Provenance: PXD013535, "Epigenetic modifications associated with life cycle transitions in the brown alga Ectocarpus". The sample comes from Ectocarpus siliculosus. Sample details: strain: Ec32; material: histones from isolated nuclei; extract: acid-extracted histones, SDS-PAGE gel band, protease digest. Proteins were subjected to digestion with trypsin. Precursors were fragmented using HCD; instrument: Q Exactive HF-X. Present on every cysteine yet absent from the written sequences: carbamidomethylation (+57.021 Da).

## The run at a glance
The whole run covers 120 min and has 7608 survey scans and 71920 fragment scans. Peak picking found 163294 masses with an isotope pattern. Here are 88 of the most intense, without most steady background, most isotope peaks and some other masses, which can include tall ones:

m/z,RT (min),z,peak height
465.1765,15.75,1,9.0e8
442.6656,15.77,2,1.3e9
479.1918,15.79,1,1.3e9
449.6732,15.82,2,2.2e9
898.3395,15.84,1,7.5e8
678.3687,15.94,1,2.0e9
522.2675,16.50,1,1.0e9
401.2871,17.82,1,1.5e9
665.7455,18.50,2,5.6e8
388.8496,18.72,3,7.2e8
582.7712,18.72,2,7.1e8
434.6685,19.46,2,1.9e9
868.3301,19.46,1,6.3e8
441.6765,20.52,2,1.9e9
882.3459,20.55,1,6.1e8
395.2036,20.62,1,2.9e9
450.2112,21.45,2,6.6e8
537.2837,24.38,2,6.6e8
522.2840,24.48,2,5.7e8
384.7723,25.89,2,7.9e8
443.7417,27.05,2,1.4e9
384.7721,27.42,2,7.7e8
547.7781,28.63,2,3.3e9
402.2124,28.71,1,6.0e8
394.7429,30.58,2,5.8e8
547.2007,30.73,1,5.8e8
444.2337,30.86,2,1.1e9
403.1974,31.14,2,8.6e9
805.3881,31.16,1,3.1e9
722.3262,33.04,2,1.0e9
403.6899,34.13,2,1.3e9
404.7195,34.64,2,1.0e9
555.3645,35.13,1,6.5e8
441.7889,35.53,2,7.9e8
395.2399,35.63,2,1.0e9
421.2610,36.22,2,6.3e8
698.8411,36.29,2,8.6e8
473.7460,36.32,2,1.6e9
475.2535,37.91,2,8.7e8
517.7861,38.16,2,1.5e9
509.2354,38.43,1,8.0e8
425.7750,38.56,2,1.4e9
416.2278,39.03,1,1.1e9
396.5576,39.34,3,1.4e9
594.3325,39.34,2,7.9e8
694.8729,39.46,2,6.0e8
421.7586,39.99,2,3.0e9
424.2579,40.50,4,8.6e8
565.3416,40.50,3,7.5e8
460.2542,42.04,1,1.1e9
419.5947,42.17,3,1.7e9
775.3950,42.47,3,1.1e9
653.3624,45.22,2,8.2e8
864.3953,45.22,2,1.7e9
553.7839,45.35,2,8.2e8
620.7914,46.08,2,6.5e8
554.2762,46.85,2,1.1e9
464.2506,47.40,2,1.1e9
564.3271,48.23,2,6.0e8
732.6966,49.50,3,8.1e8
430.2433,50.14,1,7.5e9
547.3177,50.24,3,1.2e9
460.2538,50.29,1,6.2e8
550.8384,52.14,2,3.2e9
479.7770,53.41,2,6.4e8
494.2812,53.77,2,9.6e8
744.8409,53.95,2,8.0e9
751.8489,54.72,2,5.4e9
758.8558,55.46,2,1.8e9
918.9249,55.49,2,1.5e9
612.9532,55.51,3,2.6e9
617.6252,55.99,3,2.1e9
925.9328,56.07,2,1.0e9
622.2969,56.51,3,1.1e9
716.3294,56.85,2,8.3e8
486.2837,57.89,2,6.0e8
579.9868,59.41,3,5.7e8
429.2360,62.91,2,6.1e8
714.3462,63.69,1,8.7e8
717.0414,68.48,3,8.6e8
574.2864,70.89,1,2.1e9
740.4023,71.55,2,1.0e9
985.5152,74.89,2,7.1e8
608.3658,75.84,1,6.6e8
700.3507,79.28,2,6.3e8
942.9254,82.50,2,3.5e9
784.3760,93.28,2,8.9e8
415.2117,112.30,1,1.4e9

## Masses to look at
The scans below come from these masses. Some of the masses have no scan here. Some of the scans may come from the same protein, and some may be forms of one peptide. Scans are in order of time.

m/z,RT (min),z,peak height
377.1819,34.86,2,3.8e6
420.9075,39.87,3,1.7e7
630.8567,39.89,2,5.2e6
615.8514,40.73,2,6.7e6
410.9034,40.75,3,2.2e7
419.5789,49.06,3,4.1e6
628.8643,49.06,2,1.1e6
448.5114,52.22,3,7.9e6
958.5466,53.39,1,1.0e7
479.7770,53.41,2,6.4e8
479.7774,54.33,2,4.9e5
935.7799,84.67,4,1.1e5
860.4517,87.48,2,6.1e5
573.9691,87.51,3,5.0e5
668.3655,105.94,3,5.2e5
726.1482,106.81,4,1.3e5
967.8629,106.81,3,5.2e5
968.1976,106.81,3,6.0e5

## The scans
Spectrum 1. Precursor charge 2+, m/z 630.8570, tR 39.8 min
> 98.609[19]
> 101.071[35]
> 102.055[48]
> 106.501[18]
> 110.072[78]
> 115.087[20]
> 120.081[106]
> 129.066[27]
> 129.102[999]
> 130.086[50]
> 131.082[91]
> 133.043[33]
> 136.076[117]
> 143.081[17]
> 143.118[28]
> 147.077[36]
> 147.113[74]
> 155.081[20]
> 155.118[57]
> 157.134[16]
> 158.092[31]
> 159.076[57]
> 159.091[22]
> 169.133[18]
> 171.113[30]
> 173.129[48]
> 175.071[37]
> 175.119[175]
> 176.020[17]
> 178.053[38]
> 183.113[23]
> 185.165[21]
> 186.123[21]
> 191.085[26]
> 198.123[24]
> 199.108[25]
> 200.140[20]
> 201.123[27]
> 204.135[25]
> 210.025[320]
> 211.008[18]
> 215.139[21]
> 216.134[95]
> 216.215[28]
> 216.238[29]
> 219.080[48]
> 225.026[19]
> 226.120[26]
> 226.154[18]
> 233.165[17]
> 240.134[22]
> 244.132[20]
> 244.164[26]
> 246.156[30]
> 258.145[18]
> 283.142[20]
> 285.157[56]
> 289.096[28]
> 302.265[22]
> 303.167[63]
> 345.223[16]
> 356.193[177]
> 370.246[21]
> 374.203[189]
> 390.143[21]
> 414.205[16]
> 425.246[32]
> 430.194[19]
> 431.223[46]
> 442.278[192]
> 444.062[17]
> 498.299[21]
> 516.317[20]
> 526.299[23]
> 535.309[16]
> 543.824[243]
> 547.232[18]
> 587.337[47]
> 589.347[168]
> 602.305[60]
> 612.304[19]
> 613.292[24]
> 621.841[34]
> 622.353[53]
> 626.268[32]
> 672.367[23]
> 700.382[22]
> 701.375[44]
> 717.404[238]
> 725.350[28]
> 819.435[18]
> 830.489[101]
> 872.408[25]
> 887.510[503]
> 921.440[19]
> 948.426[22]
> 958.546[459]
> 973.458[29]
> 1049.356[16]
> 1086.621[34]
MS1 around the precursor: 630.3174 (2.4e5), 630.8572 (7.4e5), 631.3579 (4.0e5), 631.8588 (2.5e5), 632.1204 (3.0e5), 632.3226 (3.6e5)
Assignment: SSKAGLQFPVAR
Match probability: 0.99
Protein: a variant or close relative of Histone H2A (Esi_0442_0017, D7G193)
Assigned peaks: 101.071 (immonium Q), 120.081 (immonium F), 129.066 (int AG), 143.118 (int GL-28), 147.077 (a2), 158.092 (y1-17), 171.113 (int GL), 175.071 (b2), 175.119 (y1), 198.123 (int SK-18), 200.140 (int KA), 216.134 (int SK), 246.156 (y2), 285.157 (b3-18), 303.167 (b3), 345.223 (y3), 356.193 (b4-18), 370.246 (int KAGL), 374.203 (b4), 425.246 (y4-17), 431.223 (b5), 442.278 (y4), 526.299 (b6-18), 535.309 (y10-17^2+), 543.824 (y10^2+), 587.337 (y11^2+), 589.347 (y5), 672.367 (b7), 700.382 (y6-17), 717.404 (y6), 819.435 (b8), 830.489 (y7), 887.510 (y8), 958.546 (y9)

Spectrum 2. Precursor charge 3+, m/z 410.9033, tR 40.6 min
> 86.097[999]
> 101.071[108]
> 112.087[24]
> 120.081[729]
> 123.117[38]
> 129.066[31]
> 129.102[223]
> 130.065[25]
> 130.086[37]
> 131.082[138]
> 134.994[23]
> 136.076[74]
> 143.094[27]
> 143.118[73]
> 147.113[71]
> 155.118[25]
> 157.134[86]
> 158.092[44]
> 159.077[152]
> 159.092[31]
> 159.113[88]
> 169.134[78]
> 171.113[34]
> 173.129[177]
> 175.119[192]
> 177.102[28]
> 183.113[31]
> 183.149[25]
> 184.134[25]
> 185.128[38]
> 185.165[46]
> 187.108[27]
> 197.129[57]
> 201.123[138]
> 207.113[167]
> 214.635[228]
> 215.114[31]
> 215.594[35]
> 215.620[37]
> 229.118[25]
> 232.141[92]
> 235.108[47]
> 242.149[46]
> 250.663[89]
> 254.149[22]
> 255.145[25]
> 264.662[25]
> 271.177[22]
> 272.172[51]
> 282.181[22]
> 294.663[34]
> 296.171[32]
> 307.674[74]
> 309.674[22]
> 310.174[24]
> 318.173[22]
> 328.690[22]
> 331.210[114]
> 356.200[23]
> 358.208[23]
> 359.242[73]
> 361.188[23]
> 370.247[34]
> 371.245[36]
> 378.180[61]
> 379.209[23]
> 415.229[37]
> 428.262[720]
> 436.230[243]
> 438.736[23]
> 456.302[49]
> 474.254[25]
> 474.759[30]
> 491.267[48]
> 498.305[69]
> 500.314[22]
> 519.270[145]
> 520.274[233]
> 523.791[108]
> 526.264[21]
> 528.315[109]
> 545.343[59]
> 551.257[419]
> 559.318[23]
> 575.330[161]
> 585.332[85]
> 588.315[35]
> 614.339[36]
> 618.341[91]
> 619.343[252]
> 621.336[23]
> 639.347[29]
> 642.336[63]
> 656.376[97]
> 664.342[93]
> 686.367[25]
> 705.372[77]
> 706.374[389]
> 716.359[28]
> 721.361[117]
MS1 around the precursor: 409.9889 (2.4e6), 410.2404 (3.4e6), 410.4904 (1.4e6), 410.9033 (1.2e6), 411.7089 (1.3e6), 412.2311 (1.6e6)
Assignment: SAKAGLQFPVGR
Match probability: 0.99
Protein: Histone H2A (Esi_0442_0017, D7G193)
Assigned peaks: 86.097 (immonium L/I), 101.071 (immonium Q), 112.087 (immonium R-17), 120.081 (immonium F), 129.066 (int AG), 131.082 (a2), 143.118 (int GL-28), 158.092 (y1-17), 159.077 (b2), 169.134 (int PV-28), 171.113 (int GL), 175.119 (y1), 197.129 (int PV), 214.635 (y4^2+), 215.114 (y2-17), 232.141 (y2), 242.149 (int LQ), 254.149 (int PVG), 264.662 (b6^2+), 271.177 (int AKA), 328.690 (b7^2+), 331.210 (y3), 358.208 (b4), 370.247 (int KAGL), 415.229 (b5), 428.262 (y4), 528.315 (b6), 575.330 (y5), 639.347 (b7-17), 656.376 (b7), 686.367 (y6-17)

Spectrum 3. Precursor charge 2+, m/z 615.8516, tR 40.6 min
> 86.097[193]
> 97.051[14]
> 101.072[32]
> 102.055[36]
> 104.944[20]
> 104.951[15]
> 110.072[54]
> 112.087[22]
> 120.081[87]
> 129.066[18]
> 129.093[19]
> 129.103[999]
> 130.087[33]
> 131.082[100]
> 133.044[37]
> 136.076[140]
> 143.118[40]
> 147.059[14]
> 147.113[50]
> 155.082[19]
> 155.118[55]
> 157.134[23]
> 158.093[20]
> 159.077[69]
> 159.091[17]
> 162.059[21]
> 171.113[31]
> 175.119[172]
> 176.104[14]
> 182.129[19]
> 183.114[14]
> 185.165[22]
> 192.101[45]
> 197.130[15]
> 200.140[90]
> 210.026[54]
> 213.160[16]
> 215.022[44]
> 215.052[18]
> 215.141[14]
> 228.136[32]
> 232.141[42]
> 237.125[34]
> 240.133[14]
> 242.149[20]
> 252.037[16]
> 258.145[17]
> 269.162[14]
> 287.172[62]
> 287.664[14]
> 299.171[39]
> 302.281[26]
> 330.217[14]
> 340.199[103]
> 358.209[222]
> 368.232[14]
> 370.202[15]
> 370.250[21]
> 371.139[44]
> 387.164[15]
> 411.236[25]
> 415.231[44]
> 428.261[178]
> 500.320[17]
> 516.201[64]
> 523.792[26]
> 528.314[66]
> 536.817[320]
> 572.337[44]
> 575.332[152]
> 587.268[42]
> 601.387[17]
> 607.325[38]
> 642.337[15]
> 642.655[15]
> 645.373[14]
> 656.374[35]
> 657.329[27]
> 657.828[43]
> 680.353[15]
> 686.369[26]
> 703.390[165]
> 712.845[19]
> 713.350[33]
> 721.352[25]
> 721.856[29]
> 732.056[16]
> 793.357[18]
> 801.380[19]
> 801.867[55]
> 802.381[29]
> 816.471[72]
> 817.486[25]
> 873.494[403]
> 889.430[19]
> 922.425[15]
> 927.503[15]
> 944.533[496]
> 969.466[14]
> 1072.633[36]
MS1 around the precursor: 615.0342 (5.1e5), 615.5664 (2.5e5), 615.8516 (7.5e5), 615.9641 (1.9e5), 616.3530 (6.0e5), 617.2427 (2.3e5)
The same neutral mass as scan 2, at another charge and at about the same time. Shared peaks include that scan's b4, b5, b6, b7, y1, y2, y4 and y5.
Assignment: SAKAGLQFPVGR
Match probability: 0.99
Protein: Histone H2A (Esi_0442_0017, D7G193)
Assigned peaks: 86.097 (immonium L/I), 101.072 (immonium Q), 112.087 (immonium R-17), 120.081 (immonium F), 129.066 (int AG), 131.082 (a2), 143.118 (int GL-28), 158.093 (y1-17), 159.077 (b2), 171.113 (int GL), 175.119 (y1), 197.130 (int PV), 200.140 (int AK), 232.141 (y2), 242.149 (int LQ), 269.162 (b3-18), 287.172 (b3), 299.171 (int GLQ), 330.217 (a4), 340.199 (b4-18), 358.209 (b4), 411.236 (y4-17), 415.231 (b5), 428.261 (y4), 500.320 (a6), 528.314 (b6), 536.817 (y10^2+), 572.337 (y11^2+), 575.332 (y5), 656.374 (b7), 686.369 (y6-17), 703.390 (y6), 816.471 (y7), 873.494 (y8), 927.503 (y9-17), 944.533 (y9), 1072.633 (y10)

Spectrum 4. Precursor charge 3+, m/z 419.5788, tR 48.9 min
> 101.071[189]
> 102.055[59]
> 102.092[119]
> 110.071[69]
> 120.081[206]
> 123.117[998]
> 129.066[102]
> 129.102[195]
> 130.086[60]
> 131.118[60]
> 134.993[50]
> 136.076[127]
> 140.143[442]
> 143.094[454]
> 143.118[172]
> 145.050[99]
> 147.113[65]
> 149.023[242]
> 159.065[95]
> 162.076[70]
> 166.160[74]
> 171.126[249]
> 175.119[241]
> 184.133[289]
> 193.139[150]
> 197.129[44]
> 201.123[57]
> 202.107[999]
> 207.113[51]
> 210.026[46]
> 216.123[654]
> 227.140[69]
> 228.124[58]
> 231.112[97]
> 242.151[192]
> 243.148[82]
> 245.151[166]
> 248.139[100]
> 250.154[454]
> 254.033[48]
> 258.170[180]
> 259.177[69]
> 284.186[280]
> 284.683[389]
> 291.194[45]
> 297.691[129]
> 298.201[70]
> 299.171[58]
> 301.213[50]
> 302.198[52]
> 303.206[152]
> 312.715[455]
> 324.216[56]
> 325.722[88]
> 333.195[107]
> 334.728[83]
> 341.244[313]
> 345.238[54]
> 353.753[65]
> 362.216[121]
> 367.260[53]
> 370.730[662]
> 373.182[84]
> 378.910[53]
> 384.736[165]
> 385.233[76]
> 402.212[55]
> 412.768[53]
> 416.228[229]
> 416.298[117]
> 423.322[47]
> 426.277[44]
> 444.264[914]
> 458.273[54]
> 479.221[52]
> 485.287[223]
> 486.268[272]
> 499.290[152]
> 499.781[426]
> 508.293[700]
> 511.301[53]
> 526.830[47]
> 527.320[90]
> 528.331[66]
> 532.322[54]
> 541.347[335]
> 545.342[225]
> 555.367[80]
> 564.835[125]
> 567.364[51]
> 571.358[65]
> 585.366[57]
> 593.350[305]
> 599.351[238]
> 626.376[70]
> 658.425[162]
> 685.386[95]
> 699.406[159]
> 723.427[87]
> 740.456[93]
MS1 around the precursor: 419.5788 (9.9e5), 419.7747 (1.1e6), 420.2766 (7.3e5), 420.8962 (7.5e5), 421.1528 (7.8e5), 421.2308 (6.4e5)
Assignment: AGLQFPVGRVGR
Match probability: 0.99
Protein: Histone H2A (Esi_0442_0017, D7G193)
Assigned peaks: 101.071 (a2), 120.081 (immonium F), 129.066 (b2), 175.119 (y1), 242.151 (b3), 299.171 (int GLQ), 362.216 (y7-17^2+), 370.730 (y7^2+), 444.264 (y8^2+), 486.268 (int LQFP), 499.781 (y9-17^2+), 508.293 (y9^2+), 564.835 (y10^2+), 593.350 (y11^2+), 626.376 (y6-17), 723.427 (y7-17), 740.456 (y7)

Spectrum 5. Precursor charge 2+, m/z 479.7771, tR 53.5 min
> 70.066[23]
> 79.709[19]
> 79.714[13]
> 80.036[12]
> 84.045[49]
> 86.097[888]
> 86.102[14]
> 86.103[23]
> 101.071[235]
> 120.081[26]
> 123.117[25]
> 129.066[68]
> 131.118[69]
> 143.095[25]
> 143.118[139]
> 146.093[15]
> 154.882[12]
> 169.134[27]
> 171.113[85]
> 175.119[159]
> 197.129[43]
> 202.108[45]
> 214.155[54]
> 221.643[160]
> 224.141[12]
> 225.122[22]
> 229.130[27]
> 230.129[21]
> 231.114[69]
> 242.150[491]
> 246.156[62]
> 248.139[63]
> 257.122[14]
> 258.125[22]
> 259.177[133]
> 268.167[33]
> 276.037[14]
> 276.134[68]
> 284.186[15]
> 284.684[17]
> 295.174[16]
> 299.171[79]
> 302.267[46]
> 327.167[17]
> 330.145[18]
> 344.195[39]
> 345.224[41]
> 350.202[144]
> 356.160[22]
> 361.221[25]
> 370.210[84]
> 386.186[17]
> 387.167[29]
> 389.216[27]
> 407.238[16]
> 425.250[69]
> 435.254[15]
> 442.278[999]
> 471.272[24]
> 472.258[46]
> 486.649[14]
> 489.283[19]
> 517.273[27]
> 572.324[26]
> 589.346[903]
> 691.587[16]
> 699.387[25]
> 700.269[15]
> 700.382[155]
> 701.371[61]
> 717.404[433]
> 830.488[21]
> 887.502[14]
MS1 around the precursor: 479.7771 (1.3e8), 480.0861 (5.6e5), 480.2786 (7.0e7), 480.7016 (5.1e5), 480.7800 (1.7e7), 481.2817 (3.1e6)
Relative to scan 1, the neutral mass is about 302.16 Da lighter. The peaks in common include that scan's y1, y2, y3, y4, y5, y6, y7 and y8. Moved by the same mass: scan 1's b5 to 129.066 (b2 here), b7 to 370.210 (b4 here), b8 to 517.273 (b5 here).
Assignment: AGLQFPVAR
Match probability: 0.99
Protein: a variant or close relative of Histone H2A (Esi_0442_0017, D7G193)
Assigned peaks: 70.066 (immonium P), 84.045 (immonium Q-17), 86.097 (immonium L/I), 101.071 (a2), 120.081 (immonium F), 129.066 (b2), 143.118 (int GL-28), 169.134 (int PV-28), 171.113 (int GL), 175.119 (y1), 197.129 (int PV), 214.155 (a3), 221.643 (y4^2+), 224.141 (b3-18), 229.130 (y2-17), 242.150 (b3), 246.156 (y2), 248.139 (int QF-28), 268.167 (int PVA), 276.134 (int QF), 295.174 (y5^2+), 299.171 (int GLQ), 344.195 (int FPV), 345.224 (y3), 370.210 (b4), 389.216 (int LQF), 407.238 (y7-17^2+), 425.250 (y4-17), 442.278 (y4), 472.258 (int QFPV), 489.283 (a5), 517.273 (b5), 572.324 (y5-17), 589.346 (y5), 700.382 (y6-17), 717.404 (y6), 830.488 (y7), 887.502 (y8)

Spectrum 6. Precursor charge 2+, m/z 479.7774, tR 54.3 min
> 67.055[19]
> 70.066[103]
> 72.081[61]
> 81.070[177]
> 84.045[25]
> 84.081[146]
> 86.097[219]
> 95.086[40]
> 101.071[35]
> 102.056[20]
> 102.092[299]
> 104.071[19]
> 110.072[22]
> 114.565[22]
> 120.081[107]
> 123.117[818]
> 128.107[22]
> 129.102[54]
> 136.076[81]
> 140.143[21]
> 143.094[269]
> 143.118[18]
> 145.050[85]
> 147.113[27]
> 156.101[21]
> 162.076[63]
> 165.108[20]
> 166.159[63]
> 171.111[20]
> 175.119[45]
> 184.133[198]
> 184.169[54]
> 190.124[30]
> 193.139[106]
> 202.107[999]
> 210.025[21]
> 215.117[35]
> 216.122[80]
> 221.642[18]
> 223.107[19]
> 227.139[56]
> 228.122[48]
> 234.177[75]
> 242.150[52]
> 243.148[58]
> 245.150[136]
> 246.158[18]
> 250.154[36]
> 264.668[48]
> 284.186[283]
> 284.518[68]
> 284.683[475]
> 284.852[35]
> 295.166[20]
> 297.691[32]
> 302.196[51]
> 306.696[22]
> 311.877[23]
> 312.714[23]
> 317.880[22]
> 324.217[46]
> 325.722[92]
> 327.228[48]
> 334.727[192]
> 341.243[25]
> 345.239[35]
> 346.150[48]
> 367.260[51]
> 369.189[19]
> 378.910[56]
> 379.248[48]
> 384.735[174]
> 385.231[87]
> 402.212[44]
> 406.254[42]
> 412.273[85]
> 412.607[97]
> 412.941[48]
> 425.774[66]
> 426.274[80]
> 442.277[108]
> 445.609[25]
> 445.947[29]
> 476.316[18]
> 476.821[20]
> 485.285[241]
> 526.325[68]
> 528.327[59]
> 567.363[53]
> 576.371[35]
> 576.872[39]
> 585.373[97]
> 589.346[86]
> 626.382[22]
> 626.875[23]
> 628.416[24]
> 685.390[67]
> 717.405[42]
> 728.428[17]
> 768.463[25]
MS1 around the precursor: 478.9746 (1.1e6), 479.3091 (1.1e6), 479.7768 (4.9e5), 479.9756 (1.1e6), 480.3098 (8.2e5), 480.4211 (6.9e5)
Same precursor as scan 5. The peaks in common include that scan's b3, y1, y2, y4, y4^2+, y5 and y6.
Assignment: AGLQFPVAR
Match probability: 0.90
Protein: a variant or close relative of Histone H2A (Esi_0442_0017, D7G193)
Assigned peaks: 70.066 (immonium P), 72.081 (immonium V), 84.045 (immonium Q-17), 86.097 (immonium L/I), 101.071 (a2), 120.081 (immonium F), 175.119 (y1), 221.642 (y4^2+), 242.150 (b3), 246.158 (y2), 442.277 (y4), 589.346 (y5), 717.405 (y6)

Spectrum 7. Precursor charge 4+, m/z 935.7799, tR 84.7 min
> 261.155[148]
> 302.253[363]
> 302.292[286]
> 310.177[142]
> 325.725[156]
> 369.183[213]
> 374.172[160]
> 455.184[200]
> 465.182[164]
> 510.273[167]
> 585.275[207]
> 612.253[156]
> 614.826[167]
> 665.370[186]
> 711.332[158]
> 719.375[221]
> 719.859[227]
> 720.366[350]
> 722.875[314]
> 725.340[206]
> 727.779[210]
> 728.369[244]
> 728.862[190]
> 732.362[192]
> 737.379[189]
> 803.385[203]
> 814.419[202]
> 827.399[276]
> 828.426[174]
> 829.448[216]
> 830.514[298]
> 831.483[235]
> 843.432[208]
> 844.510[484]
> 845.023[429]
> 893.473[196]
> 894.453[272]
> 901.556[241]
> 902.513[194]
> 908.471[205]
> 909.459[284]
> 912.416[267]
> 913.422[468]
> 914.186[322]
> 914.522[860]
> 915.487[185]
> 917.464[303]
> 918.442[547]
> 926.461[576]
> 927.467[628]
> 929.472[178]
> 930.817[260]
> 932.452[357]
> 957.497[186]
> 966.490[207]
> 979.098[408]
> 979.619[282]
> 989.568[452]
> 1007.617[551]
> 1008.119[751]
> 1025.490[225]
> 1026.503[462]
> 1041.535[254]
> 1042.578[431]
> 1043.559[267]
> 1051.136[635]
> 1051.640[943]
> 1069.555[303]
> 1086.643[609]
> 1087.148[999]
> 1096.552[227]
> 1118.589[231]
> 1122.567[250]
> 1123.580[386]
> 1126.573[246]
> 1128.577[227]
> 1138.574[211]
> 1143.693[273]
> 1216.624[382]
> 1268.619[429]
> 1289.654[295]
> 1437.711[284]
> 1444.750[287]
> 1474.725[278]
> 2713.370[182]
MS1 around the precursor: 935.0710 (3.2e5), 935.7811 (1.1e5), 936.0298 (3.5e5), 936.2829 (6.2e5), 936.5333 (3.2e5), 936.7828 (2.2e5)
Assignment: NDEELNKLLGEVTIASGGVLPNIHAVLLPKKSSVGK
Match probability: 0.90
Protein: a variant or close relative of Histone H2A (Esi_0442_0017, D7G193)
Assigned peaks: 719.375 (b13-18^2+), 719.859 (b13-17^2+), 720.366 (b13-17^2+ isotope), 728.369 (b13^2+), 830.514 (y8), 844.510 (y16^2+), 979.098 (y19^2+), 1007.617 (y20^2+), 1008.119 (y20^2+ isotope), 1051.136 (y21^2+), 1051.640 (y21^2+ isotope), 1069.555 (b9), 1086.643 (y22^2+), 1087.148 (y22^2+ isotope), 1123.580 (b22-18^2+), 1126.573 (b10), 1437.711 (b13-18)

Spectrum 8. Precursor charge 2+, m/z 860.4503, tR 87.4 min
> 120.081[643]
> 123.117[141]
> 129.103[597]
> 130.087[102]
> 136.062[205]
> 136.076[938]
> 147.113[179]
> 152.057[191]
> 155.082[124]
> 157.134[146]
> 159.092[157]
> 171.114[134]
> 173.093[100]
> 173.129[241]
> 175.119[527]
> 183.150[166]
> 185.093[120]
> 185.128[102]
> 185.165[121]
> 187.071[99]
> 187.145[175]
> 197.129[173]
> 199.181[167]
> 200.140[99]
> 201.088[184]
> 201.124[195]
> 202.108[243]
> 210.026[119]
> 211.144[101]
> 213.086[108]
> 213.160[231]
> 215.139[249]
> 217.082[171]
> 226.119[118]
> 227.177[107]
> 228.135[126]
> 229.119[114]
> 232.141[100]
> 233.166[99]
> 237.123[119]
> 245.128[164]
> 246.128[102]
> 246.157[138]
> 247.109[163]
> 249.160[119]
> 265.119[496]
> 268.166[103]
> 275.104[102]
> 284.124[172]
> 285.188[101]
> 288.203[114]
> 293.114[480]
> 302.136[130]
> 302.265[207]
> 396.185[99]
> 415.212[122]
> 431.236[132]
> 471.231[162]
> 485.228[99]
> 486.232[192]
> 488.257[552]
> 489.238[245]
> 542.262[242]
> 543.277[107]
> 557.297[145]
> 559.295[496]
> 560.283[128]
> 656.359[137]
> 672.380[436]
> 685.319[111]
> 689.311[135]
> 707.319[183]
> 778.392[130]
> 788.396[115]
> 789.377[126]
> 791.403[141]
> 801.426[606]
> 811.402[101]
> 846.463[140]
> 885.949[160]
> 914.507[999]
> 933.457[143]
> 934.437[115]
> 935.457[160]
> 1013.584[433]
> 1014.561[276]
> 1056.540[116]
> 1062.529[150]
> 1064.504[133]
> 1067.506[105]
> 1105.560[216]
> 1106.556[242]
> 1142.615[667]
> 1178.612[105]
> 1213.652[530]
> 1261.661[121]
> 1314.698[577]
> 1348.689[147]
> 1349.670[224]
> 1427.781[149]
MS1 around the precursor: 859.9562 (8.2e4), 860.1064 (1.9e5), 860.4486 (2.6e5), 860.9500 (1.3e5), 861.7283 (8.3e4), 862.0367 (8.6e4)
Assignment: EYLTAEVLELAGNAAR
Match probability: 0.99
Protein: Histone H2A (Esi_0442_0017, D7G193)
Assigned peaks: 136.076 (immonium Y), 155.082 (int TA-18), 157.134 (int LA-28), 173.093 (int TA), 175.119 (y1), 185.128 (int LA), 185.165 (int VL-28), 187.145 (int LT-28), 197.129 (int LT-18), 201.088 (int AE), 201.124 (int EV-28), 213.160 (int VL), 215.139 (int LT), 229.119 (int EV), 246.157 (y2), 265.119 (a2), 275.104 (b2-18), 284.124 (int TAE-18), 293.114 (b2), 302.136 (int TAE), 431.236 (y4), 471.231 (y5-17), 488.257 (y5), 489.238 (b4-18), 542.262 (y6-17), 559.295 (y6), 672.380 (y7), 689.311 (b6-18), 707.319 (b6), 801.426 (y8), 914.507 (y9), 1013.584 (y10), 1142.615 (y11), 1213.652 (y12), 1314.698 (y13), 1427.781 (y14)

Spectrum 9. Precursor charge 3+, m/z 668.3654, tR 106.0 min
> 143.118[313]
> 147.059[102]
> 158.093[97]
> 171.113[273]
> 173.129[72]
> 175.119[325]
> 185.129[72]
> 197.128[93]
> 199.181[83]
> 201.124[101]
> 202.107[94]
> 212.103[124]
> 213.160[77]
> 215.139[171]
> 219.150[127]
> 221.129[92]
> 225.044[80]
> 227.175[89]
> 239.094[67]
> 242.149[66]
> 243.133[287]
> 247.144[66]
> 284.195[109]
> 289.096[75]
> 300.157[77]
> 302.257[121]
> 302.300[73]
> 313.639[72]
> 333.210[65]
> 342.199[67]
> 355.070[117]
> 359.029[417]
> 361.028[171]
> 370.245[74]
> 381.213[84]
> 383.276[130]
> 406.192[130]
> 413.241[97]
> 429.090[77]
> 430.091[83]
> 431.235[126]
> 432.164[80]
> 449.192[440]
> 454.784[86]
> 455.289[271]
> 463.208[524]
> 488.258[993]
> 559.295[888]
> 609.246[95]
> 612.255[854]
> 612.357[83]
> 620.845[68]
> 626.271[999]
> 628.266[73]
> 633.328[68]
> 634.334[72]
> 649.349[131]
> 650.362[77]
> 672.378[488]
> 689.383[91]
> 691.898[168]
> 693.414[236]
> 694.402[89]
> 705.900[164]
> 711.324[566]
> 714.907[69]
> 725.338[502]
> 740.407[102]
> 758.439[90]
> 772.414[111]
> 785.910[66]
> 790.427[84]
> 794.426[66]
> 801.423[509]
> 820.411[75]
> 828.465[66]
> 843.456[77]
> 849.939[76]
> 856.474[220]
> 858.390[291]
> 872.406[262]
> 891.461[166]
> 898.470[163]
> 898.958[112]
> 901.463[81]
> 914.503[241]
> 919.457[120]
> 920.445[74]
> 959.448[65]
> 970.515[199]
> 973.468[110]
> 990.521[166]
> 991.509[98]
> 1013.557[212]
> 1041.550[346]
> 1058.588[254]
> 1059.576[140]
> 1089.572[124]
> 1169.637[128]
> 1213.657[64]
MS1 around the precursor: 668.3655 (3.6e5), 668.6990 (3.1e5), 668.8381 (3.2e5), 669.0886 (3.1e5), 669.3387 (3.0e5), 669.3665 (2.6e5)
Relative to scan 8, the neutral mass is about 283.19 Da heavier. Recurring here: scan 8's y1, y4, y5, y6, y7, y8, y9 and y12. Shifted by that mass: scan 8's b6 to 990.521 (b9 here).
Assignment: AVLEYLTAEVLELAGNAAR
Match probability: 0.99
Protein: Histone H2A (Esi_0442_0017, D7G193)
Assigned peaks: 143.118 (a2), 158.093 (y1-17), 171.113 (b2), 175.119 (y1), 242.149 (int LAG), 284.195 (b3), 300.157 (int AEV), 413.241 (b4), 431.235 (y4), 455.289 (int VLEL), 488.258 (y5), 559.295 (y6), 649.349 (y13-17^2+), 672.378 (y7), 689.383 (b6), 772.414 (b7-18), 790.427 (b7), 801.423 (y8), 843.456 (b8-18), 914.503 (y9), 990.521 (b9), 1013.557 (y10), 1089.572 (b10), 1213.657 (y12)

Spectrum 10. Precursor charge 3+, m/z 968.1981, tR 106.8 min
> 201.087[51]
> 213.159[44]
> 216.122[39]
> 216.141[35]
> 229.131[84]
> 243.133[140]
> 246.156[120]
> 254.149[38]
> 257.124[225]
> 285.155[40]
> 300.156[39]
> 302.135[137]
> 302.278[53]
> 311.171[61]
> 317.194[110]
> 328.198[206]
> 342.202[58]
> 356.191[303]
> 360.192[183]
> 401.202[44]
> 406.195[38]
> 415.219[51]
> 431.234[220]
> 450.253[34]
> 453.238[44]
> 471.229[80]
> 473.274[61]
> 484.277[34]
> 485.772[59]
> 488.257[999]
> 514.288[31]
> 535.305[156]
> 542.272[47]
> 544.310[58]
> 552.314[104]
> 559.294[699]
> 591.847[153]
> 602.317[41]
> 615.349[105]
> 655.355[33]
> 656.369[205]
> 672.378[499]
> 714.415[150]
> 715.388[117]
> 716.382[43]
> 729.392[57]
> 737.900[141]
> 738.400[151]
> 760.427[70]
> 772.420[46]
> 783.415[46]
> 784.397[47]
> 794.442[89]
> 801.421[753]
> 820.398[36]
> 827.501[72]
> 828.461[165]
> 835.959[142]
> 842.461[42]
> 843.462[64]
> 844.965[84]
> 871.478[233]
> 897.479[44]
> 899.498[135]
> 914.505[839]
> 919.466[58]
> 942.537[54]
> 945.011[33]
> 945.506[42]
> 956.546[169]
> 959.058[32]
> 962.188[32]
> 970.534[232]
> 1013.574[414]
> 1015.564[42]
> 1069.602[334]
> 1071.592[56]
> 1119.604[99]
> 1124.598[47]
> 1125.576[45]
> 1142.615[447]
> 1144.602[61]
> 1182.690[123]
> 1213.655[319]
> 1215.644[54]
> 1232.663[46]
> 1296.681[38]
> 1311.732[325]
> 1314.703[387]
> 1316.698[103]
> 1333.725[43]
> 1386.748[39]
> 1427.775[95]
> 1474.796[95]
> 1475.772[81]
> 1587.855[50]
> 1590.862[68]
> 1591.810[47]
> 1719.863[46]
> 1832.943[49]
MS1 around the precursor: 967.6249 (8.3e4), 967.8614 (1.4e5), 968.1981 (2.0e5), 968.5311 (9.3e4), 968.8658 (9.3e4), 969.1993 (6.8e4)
Assignment: VGAGAPVYLAAVLEYLTAEVLELAGNAAR via the M+1 peak
Match probability: 0.99
Protein: Histone H2A (Esi_0442_0017, D7G193)
Assigned peaks: 201.087 (int AE), 213.159 (int VL), 216.122 (y4^2+), 229.131 (y2-17), 243.133 (int LE), 246.156 (y2), 257.124 (int NAA), 285.155 (b4), 300.156 (int AEV), 302.135 (int TAE), 317.194 (y3), 328.198 (a5), 342.202 (int VLE), 356.191 (b5), 360.192 (int PVY), 401.202 (int TAEV), 406.195 (int LEY), 415.219 (int LTAE), 431.234 (y4), 471.229 (y5-17), 473.274 (int PVYL), 488.257 (y5), 542.272 (y6-17), 544.310 (int PVYLA), 552.314 (b7), 559.294 (y6), 615.349 (int PVYLAA), 655.355 (y7-17), 672.378 (y7), 783.415 (y8-18), 784.397 (y8-17), 801.421 (y8), 828.461 (b9), 897.479 (y9-17), 899.498 (b10), 914.505 (y9), 942.537 (a11), 962.188 (parent-17^3+), 970.534 (b11), 1013.574 (y10), 1069.602 (b12), 1124.598 (y11-18), 1125.576 (y11-17), 1142.615 (y11), 1182.690 (b13), 1213.655 (y12), 1296.681 (y13-18), 1311.732 (b14), 1314.703 (y13), 1427.775 (y14), 1474.796 (b15), 1590.862 (y15)

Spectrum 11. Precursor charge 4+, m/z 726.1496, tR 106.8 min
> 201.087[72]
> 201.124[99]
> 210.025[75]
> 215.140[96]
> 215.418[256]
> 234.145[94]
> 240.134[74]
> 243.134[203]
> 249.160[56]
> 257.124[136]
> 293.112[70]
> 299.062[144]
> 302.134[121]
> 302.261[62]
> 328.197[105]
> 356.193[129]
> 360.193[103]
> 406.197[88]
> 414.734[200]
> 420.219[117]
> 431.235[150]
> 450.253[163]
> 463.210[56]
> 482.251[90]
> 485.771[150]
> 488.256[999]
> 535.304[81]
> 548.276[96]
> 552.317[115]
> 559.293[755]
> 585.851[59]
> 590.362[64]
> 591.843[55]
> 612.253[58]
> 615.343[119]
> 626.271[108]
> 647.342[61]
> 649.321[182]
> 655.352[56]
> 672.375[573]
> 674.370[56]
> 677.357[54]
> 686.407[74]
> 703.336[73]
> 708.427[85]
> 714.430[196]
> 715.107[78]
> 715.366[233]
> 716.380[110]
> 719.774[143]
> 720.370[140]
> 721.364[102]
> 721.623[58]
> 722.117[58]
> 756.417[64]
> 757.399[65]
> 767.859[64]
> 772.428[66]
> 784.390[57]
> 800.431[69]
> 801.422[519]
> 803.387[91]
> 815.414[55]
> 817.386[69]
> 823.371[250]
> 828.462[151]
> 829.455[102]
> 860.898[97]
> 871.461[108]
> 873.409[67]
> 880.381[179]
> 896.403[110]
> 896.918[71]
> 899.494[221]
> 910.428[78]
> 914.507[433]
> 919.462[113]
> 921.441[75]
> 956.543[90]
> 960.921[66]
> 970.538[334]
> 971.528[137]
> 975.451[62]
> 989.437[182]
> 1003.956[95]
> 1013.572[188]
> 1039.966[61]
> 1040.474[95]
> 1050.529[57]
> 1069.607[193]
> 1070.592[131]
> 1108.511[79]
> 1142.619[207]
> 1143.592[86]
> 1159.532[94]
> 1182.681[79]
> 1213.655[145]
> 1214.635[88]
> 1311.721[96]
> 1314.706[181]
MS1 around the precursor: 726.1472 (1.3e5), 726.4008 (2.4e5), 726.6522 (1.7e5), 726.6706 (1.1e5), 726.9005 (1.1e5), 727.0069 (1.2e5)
Against scan 9, the neutral mass is about 898.49 Da heavier. The peaks in common include that scan's y4, y5, y6, y7, y8, y9, y10 and y12. Shifted by that mass: scan 9's b2 to 1069.607 (b12 here), b3 to 1182.681 (b13 here), b4 to 1311.721 (b14 here).
Assignment: VGAGAPVYLAAVLEYLTAEVLELAGNAAR
Match probability: 0.99
Protein: Histone H2A (Esi_0442_0017, D7G193)
Assigned peaks: 201.087 (int AE), 215.140 (int LT), 243.134 (int LE), 257.124 (int NAA), 293.112 (int EY), 302.134 (int TAE), 328.197 (a5), 356.193 (b5), 360.193 (int PVY), 406.197 (int LEY), 431.235 (y4), 488.256 (y5), 552.317 (b7), 559.293 (y6), 655.352 (y7-17), 672.375 (y7), 715.366 (b8), 784.390 (y8-17), 801.422 (y8), 828.462 (b9), 899.494 (b10), 914.507 (y9), 970.538 (b11), 1013.572 (y10), 1069.607 (b12), 1142.619 (y11), 1182.681 (b13), 1213.655 (y12), 1311.721 (b14), 1314.706 (y13)

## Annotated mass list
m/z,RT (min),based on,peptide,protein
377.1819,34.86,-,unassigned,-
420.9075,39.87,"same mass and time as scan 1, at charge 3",SSKAGLQFPVAR,a variant or close relative of Histone H2A (D7G193)
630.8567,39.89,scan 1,SSKAGLQFPVAR,a variant or close relative of Histone H2A (D7G193)
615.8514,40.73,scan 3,SAKAGLQFPVGR,Histone H2A (D7G193)
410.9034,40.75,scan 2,SAKAGLQFPVGR,Histone H2A (D7G193)
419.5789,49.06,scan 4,AGLQFPVGRVGR,Histone H2A (D7G193)
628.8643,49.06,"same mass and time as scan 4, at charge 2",AGLQFPVGRVGR,Histone H2A (D7G193)
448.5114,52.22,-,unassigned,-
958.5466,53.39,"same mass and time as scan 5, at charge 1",AGLQFPVAR,a variant or close relative of Histone H2A (D7G193)
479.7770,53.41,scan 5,AGLQFPVAR,a variant or close relative of Histone H2A (D7G193)
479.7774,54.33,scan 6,AGLQFPVAR,a variant or close relative of Histone H2A (D7G193)
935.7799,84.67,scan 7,NDEELNKLLGEVTIASGGVLPNIHAVLLPKKSSVGK,a variant or close relative of Histone H2A (D7G193)
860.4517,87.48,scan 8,EYLTAEVLELAGNAAR,Histone H2A (D7G193)
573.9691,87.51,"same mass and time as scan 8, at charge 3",EYLTAEVLELAGNAAR,Histone H2A (D7G193)
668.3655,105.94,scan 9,AVLEYLTAEVLELAGNAAR,Histone H2A (D7G193)
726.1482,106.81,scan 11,VGAGAPVYLAAVLEYLTAEVLELAGNAAR,Histone H2A (D7G193)
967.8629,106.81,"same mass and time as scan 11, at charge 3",VGAGAPVYLAAVLEYLTAEVLELAGNAAR,Histone H2A (D7G193)
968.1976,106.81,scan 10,VGAGAPVYLAAVLEYLTAEVLELAGNAAR via the M+1 peak,Histone H2A (D7G193)

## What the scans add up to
- Scans 1, 2, 3, 4, 5, 6, 7, 8, 9, 10 and 11: 8 peptides of Histone H2A (Esi_0442_0017, D7G193) or of its close relatives.